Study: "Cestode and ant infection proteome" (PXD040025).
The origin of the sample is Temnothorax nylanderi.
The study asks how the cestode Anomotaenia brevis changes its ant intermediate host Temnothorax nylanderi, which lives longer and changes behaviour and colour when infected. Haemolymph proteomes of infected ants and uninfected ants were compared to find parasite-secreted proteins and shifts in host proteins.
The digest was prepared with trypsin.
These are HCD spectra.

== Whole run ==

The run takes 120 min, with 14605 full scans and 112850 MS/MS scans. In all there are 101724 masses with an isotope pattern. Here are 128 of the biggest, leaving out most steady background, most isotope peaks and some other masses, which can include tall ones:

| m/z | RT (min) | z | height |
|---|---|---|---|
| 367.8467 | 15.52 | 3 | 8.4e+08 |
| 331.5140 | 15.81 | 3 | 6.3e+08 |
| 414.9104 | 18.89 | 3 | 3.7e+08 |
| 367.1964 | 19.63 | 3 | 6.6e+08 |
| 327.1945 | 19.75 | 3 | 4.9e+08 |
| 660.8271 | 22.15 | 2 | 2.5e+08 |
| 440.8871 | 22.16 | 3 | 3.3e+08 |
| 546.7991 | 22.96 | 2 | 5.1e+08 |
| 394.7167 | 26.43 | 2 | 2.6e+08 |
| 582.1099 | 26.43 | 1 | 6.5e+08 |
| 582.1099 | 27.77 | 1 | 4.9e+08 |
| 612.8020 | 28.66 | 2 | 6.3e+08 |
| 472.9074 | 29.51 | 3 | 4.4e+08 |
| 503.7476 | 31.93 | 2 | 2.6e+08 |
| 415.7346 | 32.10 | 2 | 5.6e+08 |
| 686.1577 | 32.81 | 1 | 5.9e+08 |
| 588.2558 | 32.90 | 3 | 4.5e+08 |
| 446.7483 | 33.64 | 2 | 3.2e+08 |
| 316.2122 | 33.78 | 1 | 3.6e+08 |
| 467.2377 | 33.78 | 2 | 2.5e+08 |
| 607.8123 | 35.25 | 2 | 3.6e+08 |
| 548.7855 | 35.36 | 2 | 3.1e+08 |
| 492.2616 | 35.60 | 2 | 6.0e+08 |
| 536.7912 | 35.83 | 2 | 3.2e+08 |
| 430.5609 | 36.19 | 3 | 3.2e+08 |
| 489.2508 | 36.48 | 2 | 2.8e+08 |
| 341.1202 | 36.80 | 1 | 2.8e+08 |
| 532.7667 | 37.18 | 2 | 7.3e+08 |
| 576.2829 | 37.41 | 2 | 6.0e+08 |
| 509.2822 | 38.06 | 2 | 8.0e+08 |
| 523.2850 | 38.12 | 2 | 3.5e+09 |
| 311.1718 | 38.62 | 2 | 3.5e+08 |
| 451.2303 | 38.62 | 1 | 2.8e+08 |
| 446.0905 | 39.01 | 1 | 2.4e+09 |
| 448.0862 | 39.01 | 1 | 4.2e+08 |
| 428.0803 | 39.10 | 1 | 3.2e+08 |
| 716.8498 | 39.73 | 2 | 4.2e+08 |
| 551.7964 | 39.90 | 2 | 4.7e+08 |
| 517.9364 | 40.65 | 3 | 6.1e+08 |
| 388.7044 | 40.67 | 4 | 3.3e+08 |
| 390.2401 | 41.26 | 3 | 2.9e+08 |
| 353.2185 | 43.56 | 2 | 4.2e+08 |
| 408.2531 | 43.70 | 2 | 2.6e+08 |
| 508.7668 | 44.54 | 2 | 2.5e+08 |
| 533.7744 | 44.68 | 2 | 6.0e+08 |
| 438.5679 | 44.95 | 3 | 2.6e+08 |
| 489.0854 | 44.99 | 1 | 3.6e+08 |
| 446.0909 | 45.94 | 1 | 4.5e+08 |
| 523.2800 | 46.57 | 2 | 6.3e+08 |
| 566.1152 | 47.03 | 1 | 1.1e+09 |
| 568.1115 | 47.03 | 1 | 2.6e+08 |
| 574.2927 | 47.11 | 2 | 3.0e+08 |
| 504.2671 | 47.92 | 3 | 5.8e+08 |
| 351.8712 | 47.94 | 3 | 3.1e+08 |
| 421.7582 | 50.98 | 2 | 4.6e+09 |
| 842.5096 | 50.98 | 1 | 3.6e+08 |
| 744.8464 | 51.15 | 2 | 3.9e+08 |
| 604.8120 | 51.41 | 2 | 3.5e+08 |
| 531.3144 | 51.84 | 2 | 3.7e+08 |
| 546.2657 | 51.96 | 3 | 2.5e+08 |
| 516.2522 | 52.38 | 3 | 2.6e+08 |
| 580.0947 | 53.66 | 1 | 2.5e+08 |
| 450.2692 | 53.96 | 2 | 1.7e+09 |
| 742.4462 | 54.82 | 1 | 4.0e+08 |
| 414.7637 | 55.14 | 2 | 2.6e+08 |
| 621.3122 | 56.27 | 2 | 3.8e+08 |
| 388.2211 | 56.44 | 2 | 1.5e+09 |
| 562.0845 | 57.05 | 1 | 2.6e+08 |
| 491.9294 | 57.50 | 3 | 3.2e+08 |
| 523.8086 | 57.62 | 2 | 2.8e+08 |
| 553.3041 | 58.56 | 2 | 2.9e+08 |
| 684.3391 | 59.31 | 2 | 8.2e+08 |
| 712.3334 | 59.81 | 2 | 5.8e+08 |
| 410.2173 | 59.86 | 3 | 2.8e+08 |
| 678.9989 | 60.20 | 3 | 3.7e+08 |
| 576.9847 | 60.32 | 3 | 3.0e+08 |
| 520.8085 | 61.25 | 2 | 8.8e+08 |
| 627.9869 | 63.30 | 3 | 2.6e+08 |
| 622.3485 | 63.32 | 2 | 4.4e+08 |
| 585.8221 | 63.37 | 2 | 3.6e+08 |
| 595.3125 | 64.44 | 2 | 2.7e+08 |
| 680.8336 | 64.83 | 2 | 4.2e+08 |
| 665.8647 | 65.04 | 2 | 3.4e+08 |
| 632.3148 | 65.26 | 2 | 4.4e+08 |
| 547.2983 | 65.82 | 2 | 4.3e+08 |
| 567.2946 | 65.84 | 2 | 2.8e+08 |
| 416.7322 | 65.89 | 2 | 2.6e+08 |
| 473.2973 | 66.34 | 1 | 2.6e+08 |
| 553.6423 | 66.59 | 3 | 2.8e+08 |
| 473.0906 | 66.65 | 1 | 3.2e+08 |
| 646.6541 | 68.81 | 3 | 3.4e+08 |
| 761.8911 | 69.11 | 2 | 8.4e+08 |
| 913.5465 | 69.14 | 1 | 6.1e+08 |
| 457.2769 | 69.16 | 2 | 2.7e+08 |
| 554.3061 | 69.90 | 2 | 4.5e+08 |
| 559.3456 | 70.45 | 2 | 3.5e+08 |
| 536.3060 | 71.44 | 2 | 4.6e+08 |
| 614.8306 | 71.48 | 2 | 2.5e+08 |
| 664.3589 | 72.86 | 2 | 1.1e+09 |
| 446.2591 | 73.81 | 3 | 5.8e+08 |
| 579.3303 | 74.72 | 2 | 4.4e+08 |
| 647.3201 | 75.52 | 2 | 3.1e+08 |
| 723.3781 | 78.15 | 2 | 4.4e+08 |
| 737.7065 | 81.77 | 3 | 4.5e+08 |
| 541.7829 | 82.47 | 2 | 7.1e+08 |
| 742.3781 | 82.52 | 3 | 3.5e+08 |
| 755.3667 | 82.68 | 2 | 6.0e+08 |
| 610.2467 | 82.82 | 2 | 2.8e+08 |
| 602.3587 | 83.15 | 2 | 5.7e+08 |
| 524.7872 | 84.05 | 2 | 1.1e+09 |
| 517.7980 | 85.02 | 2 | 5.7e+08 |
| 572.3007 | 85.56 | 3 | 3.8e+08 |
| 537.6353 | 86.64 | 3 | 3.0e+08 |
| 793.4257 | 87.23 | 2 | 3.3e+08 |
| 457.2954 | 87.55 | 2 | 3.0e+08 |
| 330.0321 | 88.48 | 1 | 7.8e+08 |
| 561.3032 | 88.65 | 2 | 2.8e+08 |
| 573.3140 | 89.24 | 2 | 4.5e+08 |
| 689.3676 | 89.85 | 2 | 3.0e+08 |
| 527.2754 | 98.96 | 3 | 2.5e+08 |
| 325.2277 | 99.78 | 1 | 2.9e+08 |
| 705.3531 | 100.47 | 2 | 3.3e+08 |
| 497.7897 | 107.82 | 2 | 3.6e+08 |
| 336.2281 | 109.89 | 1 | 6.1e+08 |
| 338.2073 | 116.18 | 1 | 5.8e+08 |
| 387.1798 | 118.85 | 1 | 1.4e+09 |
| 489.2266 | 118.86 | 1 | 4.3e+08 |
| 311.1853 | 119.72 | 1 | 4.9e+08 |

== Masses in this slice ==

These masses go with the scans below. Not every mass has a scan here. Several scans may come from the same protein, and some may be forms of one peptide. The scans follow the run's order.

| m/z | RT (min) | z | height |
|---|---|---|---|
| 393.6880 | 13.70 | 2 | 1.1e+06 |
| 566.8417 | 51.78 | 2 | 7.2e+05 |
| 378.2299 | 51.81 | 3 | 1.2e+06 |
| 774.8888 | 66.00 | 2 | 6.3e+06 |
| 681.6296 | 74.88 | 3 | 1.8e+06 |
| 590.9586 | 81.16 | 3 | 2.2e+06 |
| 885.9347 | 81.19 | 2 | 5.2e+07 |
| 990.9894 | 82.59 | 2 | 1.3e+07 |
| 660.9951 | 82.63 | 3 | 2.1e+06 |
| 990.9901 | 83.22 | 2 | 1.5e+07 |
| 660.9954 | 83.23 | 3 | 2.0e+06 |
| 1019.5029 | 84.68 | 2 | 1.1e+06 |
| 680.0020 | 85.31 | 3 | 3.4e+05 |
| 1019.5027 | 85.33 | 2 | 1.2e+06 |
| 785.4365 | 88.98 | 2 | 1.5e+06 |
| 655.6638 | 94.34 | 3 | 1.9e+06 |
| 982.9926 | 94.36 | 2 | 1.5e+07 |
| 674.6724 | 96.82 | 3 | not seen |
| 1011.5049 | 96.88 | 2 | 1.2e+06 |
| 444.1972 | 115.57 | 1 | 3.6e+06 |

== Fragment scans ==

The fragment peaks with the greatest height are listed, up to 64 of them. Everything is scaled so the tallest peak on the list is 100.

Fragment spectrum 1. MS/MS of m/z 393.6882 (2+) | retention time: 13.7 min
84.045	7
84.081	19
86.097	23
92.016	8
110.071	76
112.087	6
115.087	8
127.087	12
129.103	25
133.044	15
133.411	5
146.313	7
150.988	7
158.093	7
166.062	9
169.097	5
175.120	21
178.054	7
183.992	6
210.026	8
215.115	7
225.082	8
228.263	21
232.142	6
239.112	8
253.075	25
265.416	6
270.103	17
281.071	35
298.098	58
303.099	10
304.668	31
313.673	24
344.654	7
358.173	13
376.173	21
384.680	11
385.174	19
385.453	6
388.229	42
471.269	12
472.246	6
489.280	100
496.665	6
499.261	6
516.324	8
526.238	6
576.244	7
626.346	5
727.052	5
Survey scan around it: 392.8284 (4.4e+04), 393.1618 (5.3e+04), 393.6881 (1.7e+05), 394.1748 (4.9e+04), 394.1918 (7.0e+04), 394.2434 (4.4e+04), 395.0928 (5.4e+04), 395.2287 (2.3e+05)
Putative peptide: C(cam)HTGVGR
Conf.: high, 98%
Protein: Transferrin (DBV15_00836, A0A4S2KKH7, Temnothorax longispinosus)
Assigned peaks: 175.12 y1; 232.14 y2; 388.23 y4; 489.28 y5; 626.35 y6; 313.67 y6++; 298.10 b2; 158.09 y1-NH3; 215.12 y2-NH3; 471.27 y5-H2O; 472.25 y5-NH3; 304.67 y6-H2O++; 133.04 a1; 270.10 a2; 384.68 precursor-H2O++; 385.17 precursor-NH3++; 239.11 int. HT; 110.07 imm(H); 112.09 imm(R-NH3)

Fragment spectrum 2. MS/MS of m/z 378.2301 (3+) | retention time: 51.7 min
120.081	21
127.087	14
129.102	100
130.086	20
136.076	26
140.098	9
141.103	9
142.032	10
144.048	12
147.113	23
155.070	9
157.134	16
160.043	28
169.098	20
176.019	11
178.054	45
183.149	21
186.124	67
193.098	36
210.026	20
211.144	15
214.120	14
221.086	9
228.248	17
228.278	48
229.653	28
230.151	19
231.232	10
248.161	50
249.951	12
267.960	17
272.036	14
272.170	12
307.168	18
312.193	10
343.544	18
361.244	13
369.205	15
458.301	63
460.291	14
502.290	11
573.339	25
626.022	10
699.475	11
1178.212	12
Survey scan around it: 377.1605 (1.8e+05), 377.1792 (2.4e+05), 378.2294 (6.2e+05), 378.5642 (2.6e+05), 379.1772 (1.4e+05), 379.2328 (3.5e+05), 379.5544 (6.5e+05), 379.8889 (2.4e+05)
Putative peptide: NVGYKIPITK
Conf.: high, 99%
Protein: Transferrin (DBV15_00836, A0A4S2KKH7, Temnothorax longispinosus)
Assigned peaks: 147.11 y1; 248.16 y2; 361.24 y3; 458.30 y4; 229.65 y4++; 699.48 y6; 460.29 y8++; 214.12 b2; 129.10 y1-H2O; 130.09 y1-NH3; 230.15 y2-H2O; 186.12 a2; 312.19 int. PIT; 136.08 imm(Y)

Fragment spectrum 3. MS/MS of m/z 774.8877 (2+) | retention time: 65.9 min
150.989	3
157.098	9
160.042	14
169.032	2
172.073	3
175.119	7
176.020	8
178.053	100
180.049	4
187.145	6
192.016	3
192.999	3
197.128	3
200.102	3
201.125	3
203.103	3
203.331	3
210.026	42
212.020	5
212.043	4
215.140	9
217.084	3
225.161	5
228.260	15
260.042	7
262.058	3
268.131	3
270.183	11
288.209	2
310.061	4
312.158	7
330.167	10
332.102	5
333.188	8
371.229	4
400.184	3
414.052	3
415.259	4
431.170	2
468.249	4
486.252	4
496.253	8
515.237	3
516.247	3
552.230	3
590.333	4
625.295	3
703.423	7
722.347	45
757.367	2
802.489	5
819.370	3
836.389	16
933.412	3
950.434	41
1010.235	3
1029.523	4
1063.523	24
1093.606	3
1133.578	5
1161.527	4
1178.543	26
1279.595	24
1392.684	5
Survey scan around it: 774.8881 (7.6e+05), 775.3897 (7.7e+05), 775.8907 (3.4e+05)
Putative peptide: GVLTDINNPEYSAR
Conf.: high, 99%
Protein: Transferrin (DBV15_00836, A0A4S2KKH7, Temnothorax longispinosus)
Assigned peaks: 175.12 y1; 333.19 y3; 496.25 y4; 625.30 y5; 722.35 y6; 836.39 y7; 950.43 y8; 1063.52 y9; 1178.54 y10; 1279.60 y11; 1392.68 y12; 157.10 b2; 270.18 b3; 371.23 b4; 486.25 b5; 819.37 y7-NH3; 933.41 y8-NH3; 1161.53 y10-NH3; 468.25 b5-H2O; 187.15 int. LT-CO; 197.13 int. LT-H2O; 215.14 int. LT; 217.08 int. TD; 312.16 int. LTD-H2O; 330.17 int. LTD

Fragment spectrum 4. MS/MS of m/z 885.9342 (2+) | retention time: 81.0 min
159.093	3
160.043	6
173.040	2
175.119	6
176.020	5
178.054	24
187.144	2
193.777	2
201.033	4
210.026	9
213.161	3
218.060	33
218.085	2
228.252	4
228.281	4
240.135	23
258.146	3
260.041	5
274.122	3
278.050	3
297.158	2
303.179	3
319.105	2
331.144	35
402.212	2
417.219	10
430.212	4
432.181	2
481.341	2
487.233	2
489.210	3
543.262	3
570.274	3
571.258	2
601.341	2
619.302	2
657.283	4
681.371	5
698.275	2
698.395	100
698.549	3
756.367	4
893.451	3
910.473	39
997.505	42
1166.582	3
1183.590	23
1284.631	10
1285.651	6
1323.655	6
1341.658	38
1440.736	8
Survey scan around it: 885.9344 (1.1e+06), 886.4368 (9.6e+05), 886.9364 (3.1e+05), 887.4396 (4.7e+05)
Putative peptide: GC(cam)LVGTWSPDPAINQR
Conf.: high, 99%
Protein: Transferrin (DBV15_00836, A0A4S2KKH7, Temnothorax longispinosus)
Assigned peaks: 175.12 y1; 303.18 y2; 417.22 y3; 601.34 y5; 698.40 y6; 910.47 y8; 997.51 y9; 1183.59 y10; 1284.63 y11; 1341.66 y12; 1440.74 y13; 218.06 b2; 331.14 b3; 430.21 b4; 487.23 b5; 681.37 y6-NH3; 893.45 y8-NH3; 1323.66 y12-H2O; 570.27 b6-H2O; 213.16 int. LV; 240.14 int. VGT-H2O; 258.15 int. VGT; 274.12 int. C(cam)L; 159.09 imm(W)

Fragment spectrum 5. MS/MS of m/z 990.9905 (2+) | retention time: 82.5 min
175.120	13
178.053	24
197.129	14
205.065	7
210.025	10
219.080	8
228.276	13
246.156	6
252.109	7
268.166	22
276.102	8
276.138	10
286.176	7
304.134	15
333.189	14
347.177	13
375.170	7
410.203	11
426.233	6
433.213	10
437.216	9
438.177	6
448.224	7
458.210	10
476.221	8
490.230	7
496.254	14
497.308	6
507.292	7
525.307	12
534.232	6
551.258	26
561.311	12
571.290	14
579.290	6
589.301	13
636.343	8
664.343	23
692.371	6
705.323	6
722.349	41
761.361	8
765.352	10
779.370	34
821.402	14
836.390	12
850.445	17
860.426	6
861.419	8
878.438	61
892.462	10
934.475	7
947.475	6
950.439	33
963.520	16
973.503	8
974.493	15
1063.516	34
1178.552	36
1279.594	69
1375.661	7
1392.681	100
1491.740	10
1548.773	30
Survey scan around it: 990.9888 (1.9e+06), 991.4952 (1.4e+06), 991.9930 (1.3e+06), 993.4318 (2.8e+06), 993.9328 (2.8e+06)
Against scan 3, this peptide measures about 432.21 Da heavier. The peaks in common include that scan's y4, y6, y7, y8, y9, y10, y11 and y12. Moved by the same mass: that scan's b2 to 589.30 (b6 here).
Putative peptide: LTAM(ox)GVLTDINNPEYSAR
Conf.: high, 99%
Protein: Transferrin (DBV15_00836, A0A4S2KKH7, Temnothorax longispinosus)
Assigned peaks: 175.12 y1; 246.16 y2; 333.19 y3; 496.25 y4; 722.35 y6; 836.39 y7; 950.44 y8; 1063.52 y9; 1178.55 y10; 1279.59 y11; 1392.68 y12; 1491.74 y13; 1548.77 y14; 286.18 b3; 433.21 b4; 490.23 b5; 589.30 b6; 705.32 y6-NH3; 1375.66 y12-NH3; 197.13 b2-H2O; 268.17 b3-H2O; 426.23 b5-CH4SO; 525.31 b6-CH4SO; 571.29 b6-H2O; 561.31 a6; 205.07 int. M(ox)G; 219.08 int. AM(ox); 276.10 int. AM(ox)G; 304.13 int. M(ox)GV; 375.17 int. AM(ox)GV

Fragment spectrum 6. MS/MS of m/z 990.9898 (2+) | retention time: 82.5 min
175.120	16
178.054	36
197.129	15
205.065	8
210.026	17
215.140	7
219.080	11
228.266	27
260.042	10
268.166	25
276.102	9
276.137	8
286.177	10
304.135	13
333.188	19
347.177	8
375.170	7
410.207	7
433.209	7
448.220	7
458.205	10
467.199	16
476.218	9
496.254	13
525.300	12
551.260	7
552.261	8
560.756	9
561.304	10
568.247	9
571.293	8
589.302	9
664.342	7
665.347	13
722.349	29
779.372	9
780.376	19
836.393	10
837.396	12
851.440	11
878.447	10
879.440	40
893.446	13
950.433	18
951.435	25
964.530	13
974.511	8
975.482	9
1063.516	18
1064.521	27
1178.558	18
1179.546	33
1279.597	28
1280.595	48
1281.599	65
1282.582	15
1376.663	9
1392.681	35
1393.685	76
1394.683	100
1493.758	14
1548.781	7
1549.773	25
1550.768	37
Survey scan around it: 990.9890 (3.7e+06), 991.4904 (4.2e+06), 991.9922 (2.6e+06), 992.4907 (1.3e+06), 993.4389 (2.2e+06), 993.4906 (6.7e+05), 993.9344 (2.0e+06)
The same precursor as scan 5 and at about the same time. Recurring here: scan 5's y6, y7, y8, y9, y10, y11, y12 and y14.
Putative peptide: LTAM(ox)GVLTDINNPEYSAR
Conf.: high, 99%
Protein: Transferrin (DBV15_00836, A0A4S2KKH7, Temnothorax longispinosus)
Assigned peaks: 175.12 y1; 333.19 y3; 496.25 y4; 722.35 y6; 836.39 y7; 950.43 y8; 1063.52 y9; 1178.56 y10; 1279.60 y11; 1392.68 y12; 1548.78 y14; 215.14 b2; 286.18 b3; 433.21 b4; 589.30 b6; 197.13 b2-H2O; 268.17 b3-H2O; 571.29 b6-H2O; 276.10 int. AM(ox)G; 304.14 int. M(ox)GV; 375.17 int. AM(ox)GV

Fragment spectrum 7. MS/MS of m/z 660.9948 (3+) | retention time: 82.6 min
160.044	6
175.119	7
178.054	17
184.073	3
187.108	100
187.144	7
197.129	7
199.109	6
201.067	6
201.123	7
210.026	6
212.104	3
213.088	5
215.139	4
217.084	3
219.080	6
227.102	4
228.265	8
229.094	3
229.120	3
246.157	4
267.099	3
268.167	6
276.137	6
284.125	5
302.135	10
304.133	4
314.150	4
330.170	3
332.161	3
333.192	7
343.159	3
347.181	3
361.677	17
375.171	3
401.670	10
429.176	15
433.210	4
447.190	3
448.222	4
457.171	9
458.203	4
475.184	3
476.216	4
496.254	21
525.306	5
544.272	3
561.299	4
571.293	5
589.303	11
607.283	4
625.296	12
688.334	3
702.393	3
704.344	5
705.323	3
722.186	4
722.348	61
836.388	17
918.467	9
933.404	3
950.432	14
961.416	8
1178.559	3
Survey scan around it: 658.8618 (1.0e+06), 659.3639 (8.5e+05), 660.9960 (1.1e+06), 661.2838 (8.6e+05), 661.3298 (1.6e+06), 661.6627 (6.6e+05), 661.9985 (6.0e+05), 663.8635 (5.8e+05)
Same neutral mass as scan 6, at another charge and at about the same time. Shared peaks include that scan's b6, y1, y3, y4, y6, y7, y8 and y10.
Putative peptide: LTAM(ox)GVLTDINNPEYSAR
Conf.: high, 99%
Protein: Transferrin (DBV15_00836, A0A4S2KKH7, Temnothorax longispinosus)
Assigned peaks: 175.12 y1; 246.16 y2; 333.19 y3; 496.25 y4; 625.30 y5; 722.35 y6; 361.68 y6++; 836.39 y7; 950.43 y8; 1178.56 y10; 215.14 b2; 433.21 b4; 589.30 b6; 702.39 b7; 918.47 b9; 607.28 y5-H2O; 704.34 y6-H2O; 705.32 y6-NH3; 933.40 y8-NH3; 688.33 y12-NH3++; 197.13 b2-H2O; 268.17 b3-H2O; 525.31 b6-CH4SO; 571.29 b6-H2O; 187.14 a2; 199.11 int. PE-CO; 201.12 int. DI-CO; 212.10 int. NP; 217.08 int. TD; 219.08 int. AM(ox); 227.10 int. PE; 229.09 int. NN; 229.12 int. DI; 304.13 int. M(ox)GV; 330.17 int. LTD; 343.16 int. DIN; 375.17 int. AM(ox)GV

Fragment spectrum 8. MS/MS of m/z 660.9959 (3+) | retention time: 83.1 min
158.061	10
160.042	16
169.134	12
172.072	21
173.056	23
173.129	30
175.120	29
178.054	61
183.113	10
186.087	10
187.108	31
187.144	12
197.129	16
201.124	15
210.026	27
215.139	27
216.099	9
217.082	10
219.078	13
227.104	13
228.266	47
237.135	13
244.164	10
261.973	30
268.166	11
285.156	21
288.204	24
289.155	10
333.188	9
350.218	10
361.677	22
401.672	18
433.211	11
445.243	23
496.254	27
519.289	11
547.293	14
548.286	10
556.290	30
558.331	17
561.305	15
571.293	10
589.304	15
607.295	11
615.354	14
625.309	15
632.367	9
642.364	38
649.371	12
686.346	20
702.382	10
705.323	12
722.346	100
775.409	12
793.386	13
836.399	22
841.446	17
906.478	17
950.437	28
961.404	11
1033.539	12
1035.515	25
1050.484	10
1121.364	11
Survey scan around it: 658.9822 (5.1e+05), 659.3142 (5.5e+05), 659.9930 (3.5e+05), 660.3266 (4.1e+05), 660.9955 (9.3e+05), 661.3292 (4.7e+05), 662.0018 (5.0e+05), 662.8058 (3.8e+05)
Same neutral mass as scan 5, at another charge. Shared peaks include that scan's b4, b6, y1, y3, y4, y6, y7 and y8.
Putative peptide: LTAM(ox)GVLTDINNPEYSAR
Conf.: high, 99%
Protein: Transferrin (DBV15_00836, A0A4S2KKH7, Temnothorax longispinosus)
Assigned peaks: 175.12 y1; 333.19 y3; 496.25 y4; 722.35 y6; 361.68 y6++; 836.40 y7; 950.44 y8; 215.14 b2; 433.21 b4; 589.30 b6; 702.38 b7; 607.30 y5-H2O; 705.32 y6-NH3; 197.13 b2-H2O; 268.17 b3-H2O; 571.29 b6-H2O; 187.14 a2; 561.31 a6

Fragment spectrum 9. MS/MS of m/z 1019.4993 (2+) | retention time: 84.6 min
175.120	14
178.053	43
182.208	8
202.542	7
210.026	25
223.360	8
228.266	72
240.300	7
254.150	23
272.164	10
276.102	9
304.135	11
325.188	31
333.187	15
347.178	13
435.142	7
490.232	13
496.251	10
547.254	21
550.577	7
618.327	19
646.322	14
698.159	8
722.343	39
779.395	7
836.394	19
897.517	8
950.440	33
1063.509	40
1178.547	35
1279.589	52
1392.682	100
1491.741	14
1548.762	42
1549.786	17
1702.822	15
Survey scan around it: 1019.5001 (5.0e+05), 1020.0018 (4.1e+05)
Compared with scan 5, this peptide measures about 57.02 Da heavier. Shared peaks include scan 5's y7, y8, y9, y10, y11, y12, y13 and y14. Moved by the same mass: that scan's b4 to 490.23, b5 to 547.25, b6 to 646.32.
Putative peptide: (cam)-LTAM(ox)GVLTDINNPEYSAR
Conf.: medium, 70%
Protein: Transferrin (DBV15_00836, A0A4S2KKH7, Temnothorax longispinosus), if the peptide is right
Assigned peaks: 175.12 y1; 333.19 y3; 496.25 y4; 722.34 y6; 836.39 y7; 950.44 y8; 1063.51 y9; 1178.55 y10; 1279.59 y11; 1392.68 y12; 1491.74 y13; 1548.76 y14; 272.16 b2; 490.23 b4; 547.25 b5; 646.32 b6; 254.15 b2-H2O; 325.19 b3-H2O; 618.33 a6; 276.10 int. AM(ox)G

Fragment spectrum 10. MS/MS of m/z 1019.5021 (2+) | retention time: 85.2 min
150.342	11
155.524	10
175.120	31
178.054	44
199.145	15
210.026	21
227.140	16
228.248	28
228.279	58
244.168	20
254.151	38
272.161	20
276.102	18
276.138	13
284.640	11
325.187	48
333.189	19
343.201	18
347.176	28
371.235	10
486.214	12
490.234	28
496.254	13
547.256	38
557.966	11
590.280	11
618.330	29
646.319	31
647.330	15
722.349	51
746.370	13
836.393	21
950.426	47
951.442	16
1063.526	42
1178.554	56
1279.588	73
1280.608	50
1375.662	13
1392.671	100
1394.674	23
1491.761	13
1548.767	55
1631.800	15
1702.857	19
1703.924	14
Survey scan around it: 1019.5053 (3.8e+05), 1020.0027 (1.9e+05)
Against scan 5, the neutral mass is about 57.02 Da heavier. The peaks in common include that scan's y7, y8, y9, y10, y11, y12, y13 and y14. Moved by the same mass: scan 5's b3 to 343.20, b4 to 490.23, b5 to 547.26, b6 to 646.32.
Putative peptide: (cam)-LTAM(ox)GVLTDINNPEYSAR
Conf.: medium, 75%
Protein: Transferrin (DBV15_00836, A0A4S2KKH7, Temnothorax longispinosus), if the peptide is right
Assigned peaks: 175.12 y1; 333.19 y3; 496.25 y4; 722.35 y6; 836.39 y7; 950.43 y8; 1063.53 y9; 1178.55 y10; 1279.59 y11; 1392.67 y12; 1491.76 y13; 746.37 y13++; 1548.77 y14; 272.16 b2; 343.20 b3; 490.23 b4; 547.26 b5; 646.32 b6; 1375.66 y12-NH3; 1631.80 y15-CH4SO; 254.15 b2-H2O; 325.19 b3-H2O; 244.17 a2; 618.33 a6; 276.10 int. AM(ox)G

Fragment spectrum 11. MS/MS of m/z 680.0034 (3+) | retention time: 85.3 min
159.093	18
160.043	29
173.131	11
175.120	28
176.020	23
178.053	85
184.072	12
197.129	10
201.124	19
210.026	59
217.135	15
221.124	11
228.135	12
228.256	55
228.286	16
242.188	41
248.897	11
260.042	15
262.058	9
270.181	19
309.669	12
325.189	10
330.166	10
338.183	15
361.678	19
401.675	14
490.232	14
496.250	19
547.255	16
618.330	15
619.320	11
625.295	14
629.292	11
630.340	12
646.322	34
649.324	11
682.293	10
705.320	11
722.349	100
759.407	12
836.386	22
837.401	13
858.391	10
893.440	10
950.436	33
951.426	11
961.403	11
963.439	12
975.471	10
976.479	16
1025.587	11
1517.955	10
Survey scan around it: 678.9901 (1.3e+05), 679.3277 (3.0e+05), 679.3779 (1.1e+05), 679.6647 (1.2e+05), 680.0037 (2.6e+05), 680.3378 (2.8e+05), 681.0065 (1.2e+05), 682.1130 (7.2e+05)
Relative to scan 5, this peptide measures about 57.02 Da heavier. Shared peaks include that scan's y1, y4, y6, y7 and y8. Moved by the same mass: that scan's b4 to 490.23, b5 to 547.26, b6 to 646.32.
Putative peptide: (cam)-LTAM(ox)GVLTDINNPEYSAR
Conf.: medium, 70%
Protein: Transferrin (DBV15_00836, A0A4S2KKH7, Temnothorax longispinosus), if the peptide is right
Assigned peaks: 175.12 y1; 496.25 y4; 625.30 y5; 722.35 y6; 361.68 y6++; 836.39 y7; 950.44 y8; 490.23 b4; 547.26 b5; 646.32 b6; 759.41 b7; 975.47 b9; 705.32 y6-NH3; 325.19 b3-H2O; 618.33 a6; 270.18 int. GVL; 330.17 int. LTD

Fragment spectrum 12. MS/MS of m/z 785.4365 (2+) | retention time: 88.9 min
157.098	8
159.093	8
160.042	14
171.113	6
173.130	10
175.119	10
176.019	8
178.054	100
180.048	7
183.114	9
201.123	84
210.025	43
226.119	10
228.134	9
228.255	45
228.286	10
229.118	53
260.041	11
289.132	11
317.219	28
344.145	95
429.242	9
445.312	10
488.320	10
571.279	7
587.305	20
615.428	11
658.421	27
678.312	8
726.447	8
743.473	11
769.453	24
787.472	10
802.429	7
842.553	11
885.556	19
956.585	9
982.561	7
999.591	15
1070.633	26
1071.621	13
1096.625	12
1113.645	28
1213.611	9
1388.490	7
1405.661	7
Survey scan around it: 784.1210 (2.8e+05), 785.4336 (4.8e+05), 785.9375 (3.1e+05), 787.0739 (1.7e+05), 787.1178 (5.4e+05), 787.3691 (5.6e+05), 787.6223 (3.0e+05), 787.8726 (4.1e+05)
Putative peptide: DLDINNVQGLK(carb)GLK
Conf.: fairly high, 85%
Protein: Transferrin (DBV15_00836, A0A4S2KKH7, Temnothorax longispinosus)
Assigned peaks: 317.22 y3; 488.32 y4; 658.42 y6; 885.56 y8; 999.59 y9; 1113.65 y10; 229.12 b2; 344.15 b3; 571.28 b5; 769.45 y7-NH3; 982.56 y9-NH3; 1096.63 y10-NH3; 201.12 a2; 171.11 int. GL; 228.13 int. IN

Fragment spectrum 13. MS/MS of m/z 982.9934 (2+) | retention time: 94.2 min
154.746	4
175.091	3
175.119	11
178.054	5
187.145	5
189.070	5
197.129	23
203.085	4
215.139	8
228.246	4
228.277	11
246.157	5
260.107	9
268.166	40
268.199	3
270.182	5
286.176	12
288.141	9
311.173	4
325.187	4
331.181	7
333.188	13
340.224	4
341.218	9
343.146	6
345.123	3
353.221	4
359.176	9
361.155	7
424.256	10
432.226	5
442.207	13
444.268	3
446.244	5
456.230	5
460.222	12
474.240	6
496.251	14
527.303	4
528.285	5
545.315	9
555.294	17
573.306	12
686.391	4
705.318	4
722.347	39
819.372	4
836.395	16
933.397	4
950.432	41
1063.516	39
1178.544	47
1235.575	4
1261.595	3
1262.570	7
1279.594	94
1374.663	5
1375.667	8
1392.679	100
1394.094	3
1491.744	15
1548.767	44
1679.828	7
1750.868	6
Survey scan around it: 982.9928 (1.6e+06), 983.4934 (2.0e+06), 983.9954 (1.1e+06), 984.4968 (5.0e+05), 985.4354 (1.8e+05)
Compared with scan 7, the neutral mass is about 15.99 Da lighter. The peaks in common include that scan's y1, y2, y3, y4, y6, y7, y8 and y10. Shifted by that mass: that scan's b6 to 573.31, b7 to 686.39.
Putative peptide: LTAMGVLTDINNPEYSAR
Conf.: high, 99%
Protein: Transferrin (DBV15_00836, A0A4S2KKH7, Temnothorax longispinosus)
Assigned peaks: 175.12 y1; 246.16 y2; 333.19 y3; 496.25 y4; 722.35 y6; 836.40 y7; 950.43 y8; 1063.52 y9; 1178.54 y10; 1279.59 y11; 1392.68 y12; 1491.74 y13; 1548.77 y14; 215.14 b2; 286.18 b3; 474.24 b5; 573.31 b6; 686.39 b7; 705.32 y6-NH3; 1262.57 y11-NH3; 1374.66 y12-H2O; 197.13 b2-H2O; 268.17 b3-H2O; 456.23 b5-H2O; 555.29 b6-H2O; 187.15 a2; 446.24 a5; 545.32 a6; 175.09 int. AM-CO; 189.07 int. MG; 203.09 int. AM; 260.11 int. AMG; 270.18 int. GVL; 359.18 int. AMGV; 361.16 int. TAMG; 1375.67 y12-H2O M+1

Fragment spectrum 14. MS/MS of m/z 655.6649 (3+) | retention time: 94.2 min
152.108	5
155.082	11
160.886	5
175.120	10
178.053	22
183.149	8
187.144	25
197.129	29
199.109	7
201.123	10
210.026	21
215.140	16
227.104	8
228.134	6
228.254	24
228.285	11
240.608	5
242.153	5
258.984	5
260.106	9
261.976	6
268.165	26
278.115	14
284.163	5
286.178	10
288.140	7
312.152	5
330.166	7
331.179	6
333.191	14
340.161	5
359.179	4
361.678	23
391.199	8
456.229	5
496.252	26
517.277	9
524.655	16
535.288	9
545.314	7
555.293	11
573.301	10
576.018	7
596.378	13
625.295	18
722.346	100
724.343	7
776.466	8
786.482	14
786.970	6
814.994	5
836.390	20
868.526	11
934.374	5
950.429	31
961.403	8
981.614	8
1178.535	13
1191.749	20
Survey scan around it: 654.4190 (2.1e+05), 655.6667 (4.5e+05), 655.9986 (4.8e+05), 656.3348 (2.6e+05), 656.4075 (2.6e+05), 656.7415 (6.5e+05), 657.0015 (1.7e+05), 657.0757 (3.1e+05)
Same neutral mass as scan 13, at another charge and at about the same time. Recurring here: scan 13's b6, y1, y3, y4, y6, y7, y8 and y10.
Putative peptide: LTAMGVLTDINNPEYSAR
Conf.: high, 99%
Protein: Transferrin (DBV15_00836, A0A4S2KKH7, Temnothorax longispinosus)
Assigned peaks: 175.12 y1; 333.19 y3; 496.25 y4; 625.30 y5; 722.35 y6; 361.68 y6++; 836.39 y7; 950.43 y8; 1178.54 y10; 215.14 b2; 286.18 b3; 573.30 b6; 197.13 b2-H2O; 268.17 b3-H2O; 456.23 b5-H2O; 555.29 b6-H2O; 187.14 a2; 545.31 a6; 199.11 int. PE-CO; 227.10 int. PE; 228.13 int. IN; 260.11 int. AMG; 288.14 int. MGV; 330.17 int. LTD
Apparently also in the isolation window: KLPGPPSVPILGHSLITLK, 3+, precursor 656.41. Ions: 776.47 b8; 868.53 y8; 981.61 y9; 1191.75 y11

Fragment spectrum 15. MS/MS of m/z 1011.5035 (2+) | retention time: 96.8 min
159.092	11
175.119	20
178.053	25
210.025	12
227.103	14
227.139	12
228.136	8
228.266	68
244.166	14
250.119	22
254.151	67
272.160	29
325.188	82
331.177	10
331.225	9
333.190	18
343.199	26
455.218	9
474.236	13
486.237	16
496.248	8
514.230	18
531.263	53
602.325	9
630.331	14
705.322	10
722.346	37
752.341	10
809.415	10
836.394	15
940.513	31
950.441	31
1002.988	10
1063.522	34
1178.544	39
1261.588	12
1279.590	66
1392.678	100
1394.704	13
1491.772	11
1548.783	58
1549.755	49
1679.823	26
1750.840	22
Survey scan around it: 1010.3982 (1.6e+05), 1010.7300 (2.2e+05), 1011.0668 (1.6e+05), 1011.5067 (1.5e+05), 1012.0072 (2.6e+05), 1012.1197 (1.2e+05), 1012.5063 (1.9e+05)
Relative to scan 14, the neutral mass is about 57.02 Da heavier. Shared peaks include scan 14's y1, y3, y4, y6, y7, y8 and y10. Shifted by that mass: that scan's b2 to 272.16, b3 to 343.20, b6 to 630.33.
Putative peptide: (cam)-LTAMGVLTDINNPEYSAR
Conf.: medium, 70%
Protein: Transferrin (DBV15_00836, A0A4S2KKH7, Temnothorax longispinosus), if the peptide is right
Assigned peaks: 175.12 y1; 333.19 y3; 496.25 y4; 722.35 y6; 836.39 y7; 950.44 y8; 1063.52 y9; 1178.54 y10; 1279.59 y11; 1392.68 y12; 1491.77 y13; 1548.78 y14; 1679.82 y15; 1750.84 y16; 272.16 b2; 343.20 b3; 474.24 b4; 531.26 b5; 630.33 b6; 705.32 y6-NH3; 1261.59 y11-H2O; 254.15 b2-H2O; 325.19 b3-H2O; 244.17 a2; 1002.99 precursor-NH3++; 227.10 int. PE; 228.14 int. IN

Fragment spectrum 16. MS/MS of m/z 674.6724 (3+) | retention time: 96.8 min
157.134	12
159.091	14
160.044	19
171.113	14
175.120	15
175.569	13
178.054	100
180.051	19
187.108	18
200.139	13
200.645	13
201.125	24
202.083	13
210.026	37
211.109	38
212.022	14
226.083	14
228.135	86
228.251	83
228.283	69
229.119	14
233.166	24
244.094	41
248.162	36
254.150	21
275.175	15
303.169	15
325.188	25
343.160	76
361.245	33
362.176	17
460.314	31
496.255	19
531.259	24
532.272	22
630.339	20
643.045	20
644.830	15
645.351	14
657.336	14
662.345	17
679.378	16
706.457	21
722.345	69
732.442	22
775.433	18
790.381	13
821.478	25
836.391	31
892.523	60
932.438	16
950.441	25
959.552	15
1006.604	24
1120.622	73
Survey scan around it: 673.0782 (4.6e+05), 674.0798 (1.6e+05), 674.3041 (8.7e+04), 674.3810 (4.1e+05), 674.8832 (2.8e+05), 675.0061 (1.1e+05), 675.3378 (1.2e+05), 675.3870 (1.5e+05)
Against scan 14, this peptide measures about 57.02 Da heavier. Recurring here: that scan's y1, y4, y6, y7 and y8. Shifted by that mass: scan 14's b6 to 630.34.
Putative peptide: (cam)-LTAMGVLTDINNPEYSAR
Conf.: fairly high, 90%
Protein: Transferrin (DBV15_00836, A0A4S2KKH7, Temnothorax longispinosus)
Assigned peaks: 175.12 y1; 496.26 y4; 722.35 y6; 836.39 y7; 950.44 y8; 532.27 y9++; 171.11 b1; 531.26 b5; 630.34 b6; 932.44 y8-H2O; 254.15 b2-H2O; 325.19 b3-H2O

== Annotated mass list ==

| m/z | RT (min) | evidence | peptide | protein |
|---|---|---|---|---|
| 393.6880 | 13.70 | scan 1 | C(cam)HTGVGR | Transferrin (A0A4S2KKH7) |
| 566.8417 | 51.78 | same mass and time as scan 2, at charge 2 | NVGYKIPITK | Transferrin (A0A4S2KKH7) |
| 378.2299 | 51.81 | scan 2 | NVGYKIPITK | Transferrin (A0A4S2KKH7) |
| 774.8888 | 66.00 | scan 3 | GVLTDINNPEYSAR | Transferrin (A0A4S2KKH7) |
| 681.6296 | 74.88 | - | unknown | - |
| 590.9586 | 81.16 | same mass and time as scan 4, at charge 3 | GC(cam)LVGTWSPDPAINQR | Transferrin (A0A4S2KKH7) |
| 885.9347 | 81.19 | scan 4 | GC(cam)LVGTWSPDPAINQR | Transferrin (A0A4S2KKH7) |
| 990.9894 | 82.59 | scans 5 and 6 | LTAM(ox)GVLTDINNPEYSAR | Transferrin (A0A4S2KKH7) |
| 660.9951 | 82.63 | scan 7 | LTAM(ox)GVLTDINNPEYSAR | Transferrin (A0A4S2KKH7) |
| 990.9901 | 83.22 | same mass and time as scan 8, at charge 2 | LTAM(ox)GVLTDINNPEYSAR | Transferrin (A0A4S2KKH7) |
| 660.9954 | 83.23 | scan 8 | LTAM(ox)GVLTDINNPEYSAR | Transferrin (A0A4S2KKH7) |
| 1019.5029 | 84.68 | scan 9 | (cam)-LTAM(ox)GVLTDINNPEYSAR (uncertain) | Transferrin (A0A4S2KKH7), if the peptide is right |
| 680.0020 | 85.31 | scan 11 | (cam)-LTAM(ox)GVLTDINNPEYSAR (uncertain) | Transferrin (A0A4S2KKH7), if the peptide is right |
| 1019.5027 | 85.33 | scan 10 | (cam)-LTAM(ox)GVLTDINNPEYSAR (uncertain) | Transferrin (A0A4S2KKH7), if the peptide is right |
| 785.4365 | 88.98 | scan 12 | DLDINNVQGLK(carb)GLK | Transferrin (A0A4S2KKH7) |
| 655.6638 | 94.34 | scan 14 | LTAMGVLTDINNPEYSAR | Transferrin (A0A4S2KKH7) |
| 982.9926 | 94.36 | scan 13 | LTAMGVLTDINNPEYSAR | Transferrin (A0A4S2KKH7) |
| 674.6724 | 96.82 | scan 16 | (cam)-LTAMGVLTDINNPEYSAR | Transferrin (A0A4S2KKH7) |
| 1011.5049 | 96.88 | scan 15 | (cam)-LTAMGVLTDINNPEYSAR (uncertain) | Transferrin (A0A4S2KKH7), if the peptide is right |
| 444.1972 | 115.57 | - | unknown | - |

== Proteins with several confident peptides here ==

- Scans 1, 2, 3, 4, 5, 6, 7, 8, 12, 13, 14 and 16: 6 peptides of Transferrin (DBV15_00836, A0A4S2KKH7, Temnothorax longispinosus). These scans cover residues 122-135, 137-171 and 185-200 of its 711 residues. Scans 9, 10, 11 and 15 may belong here too.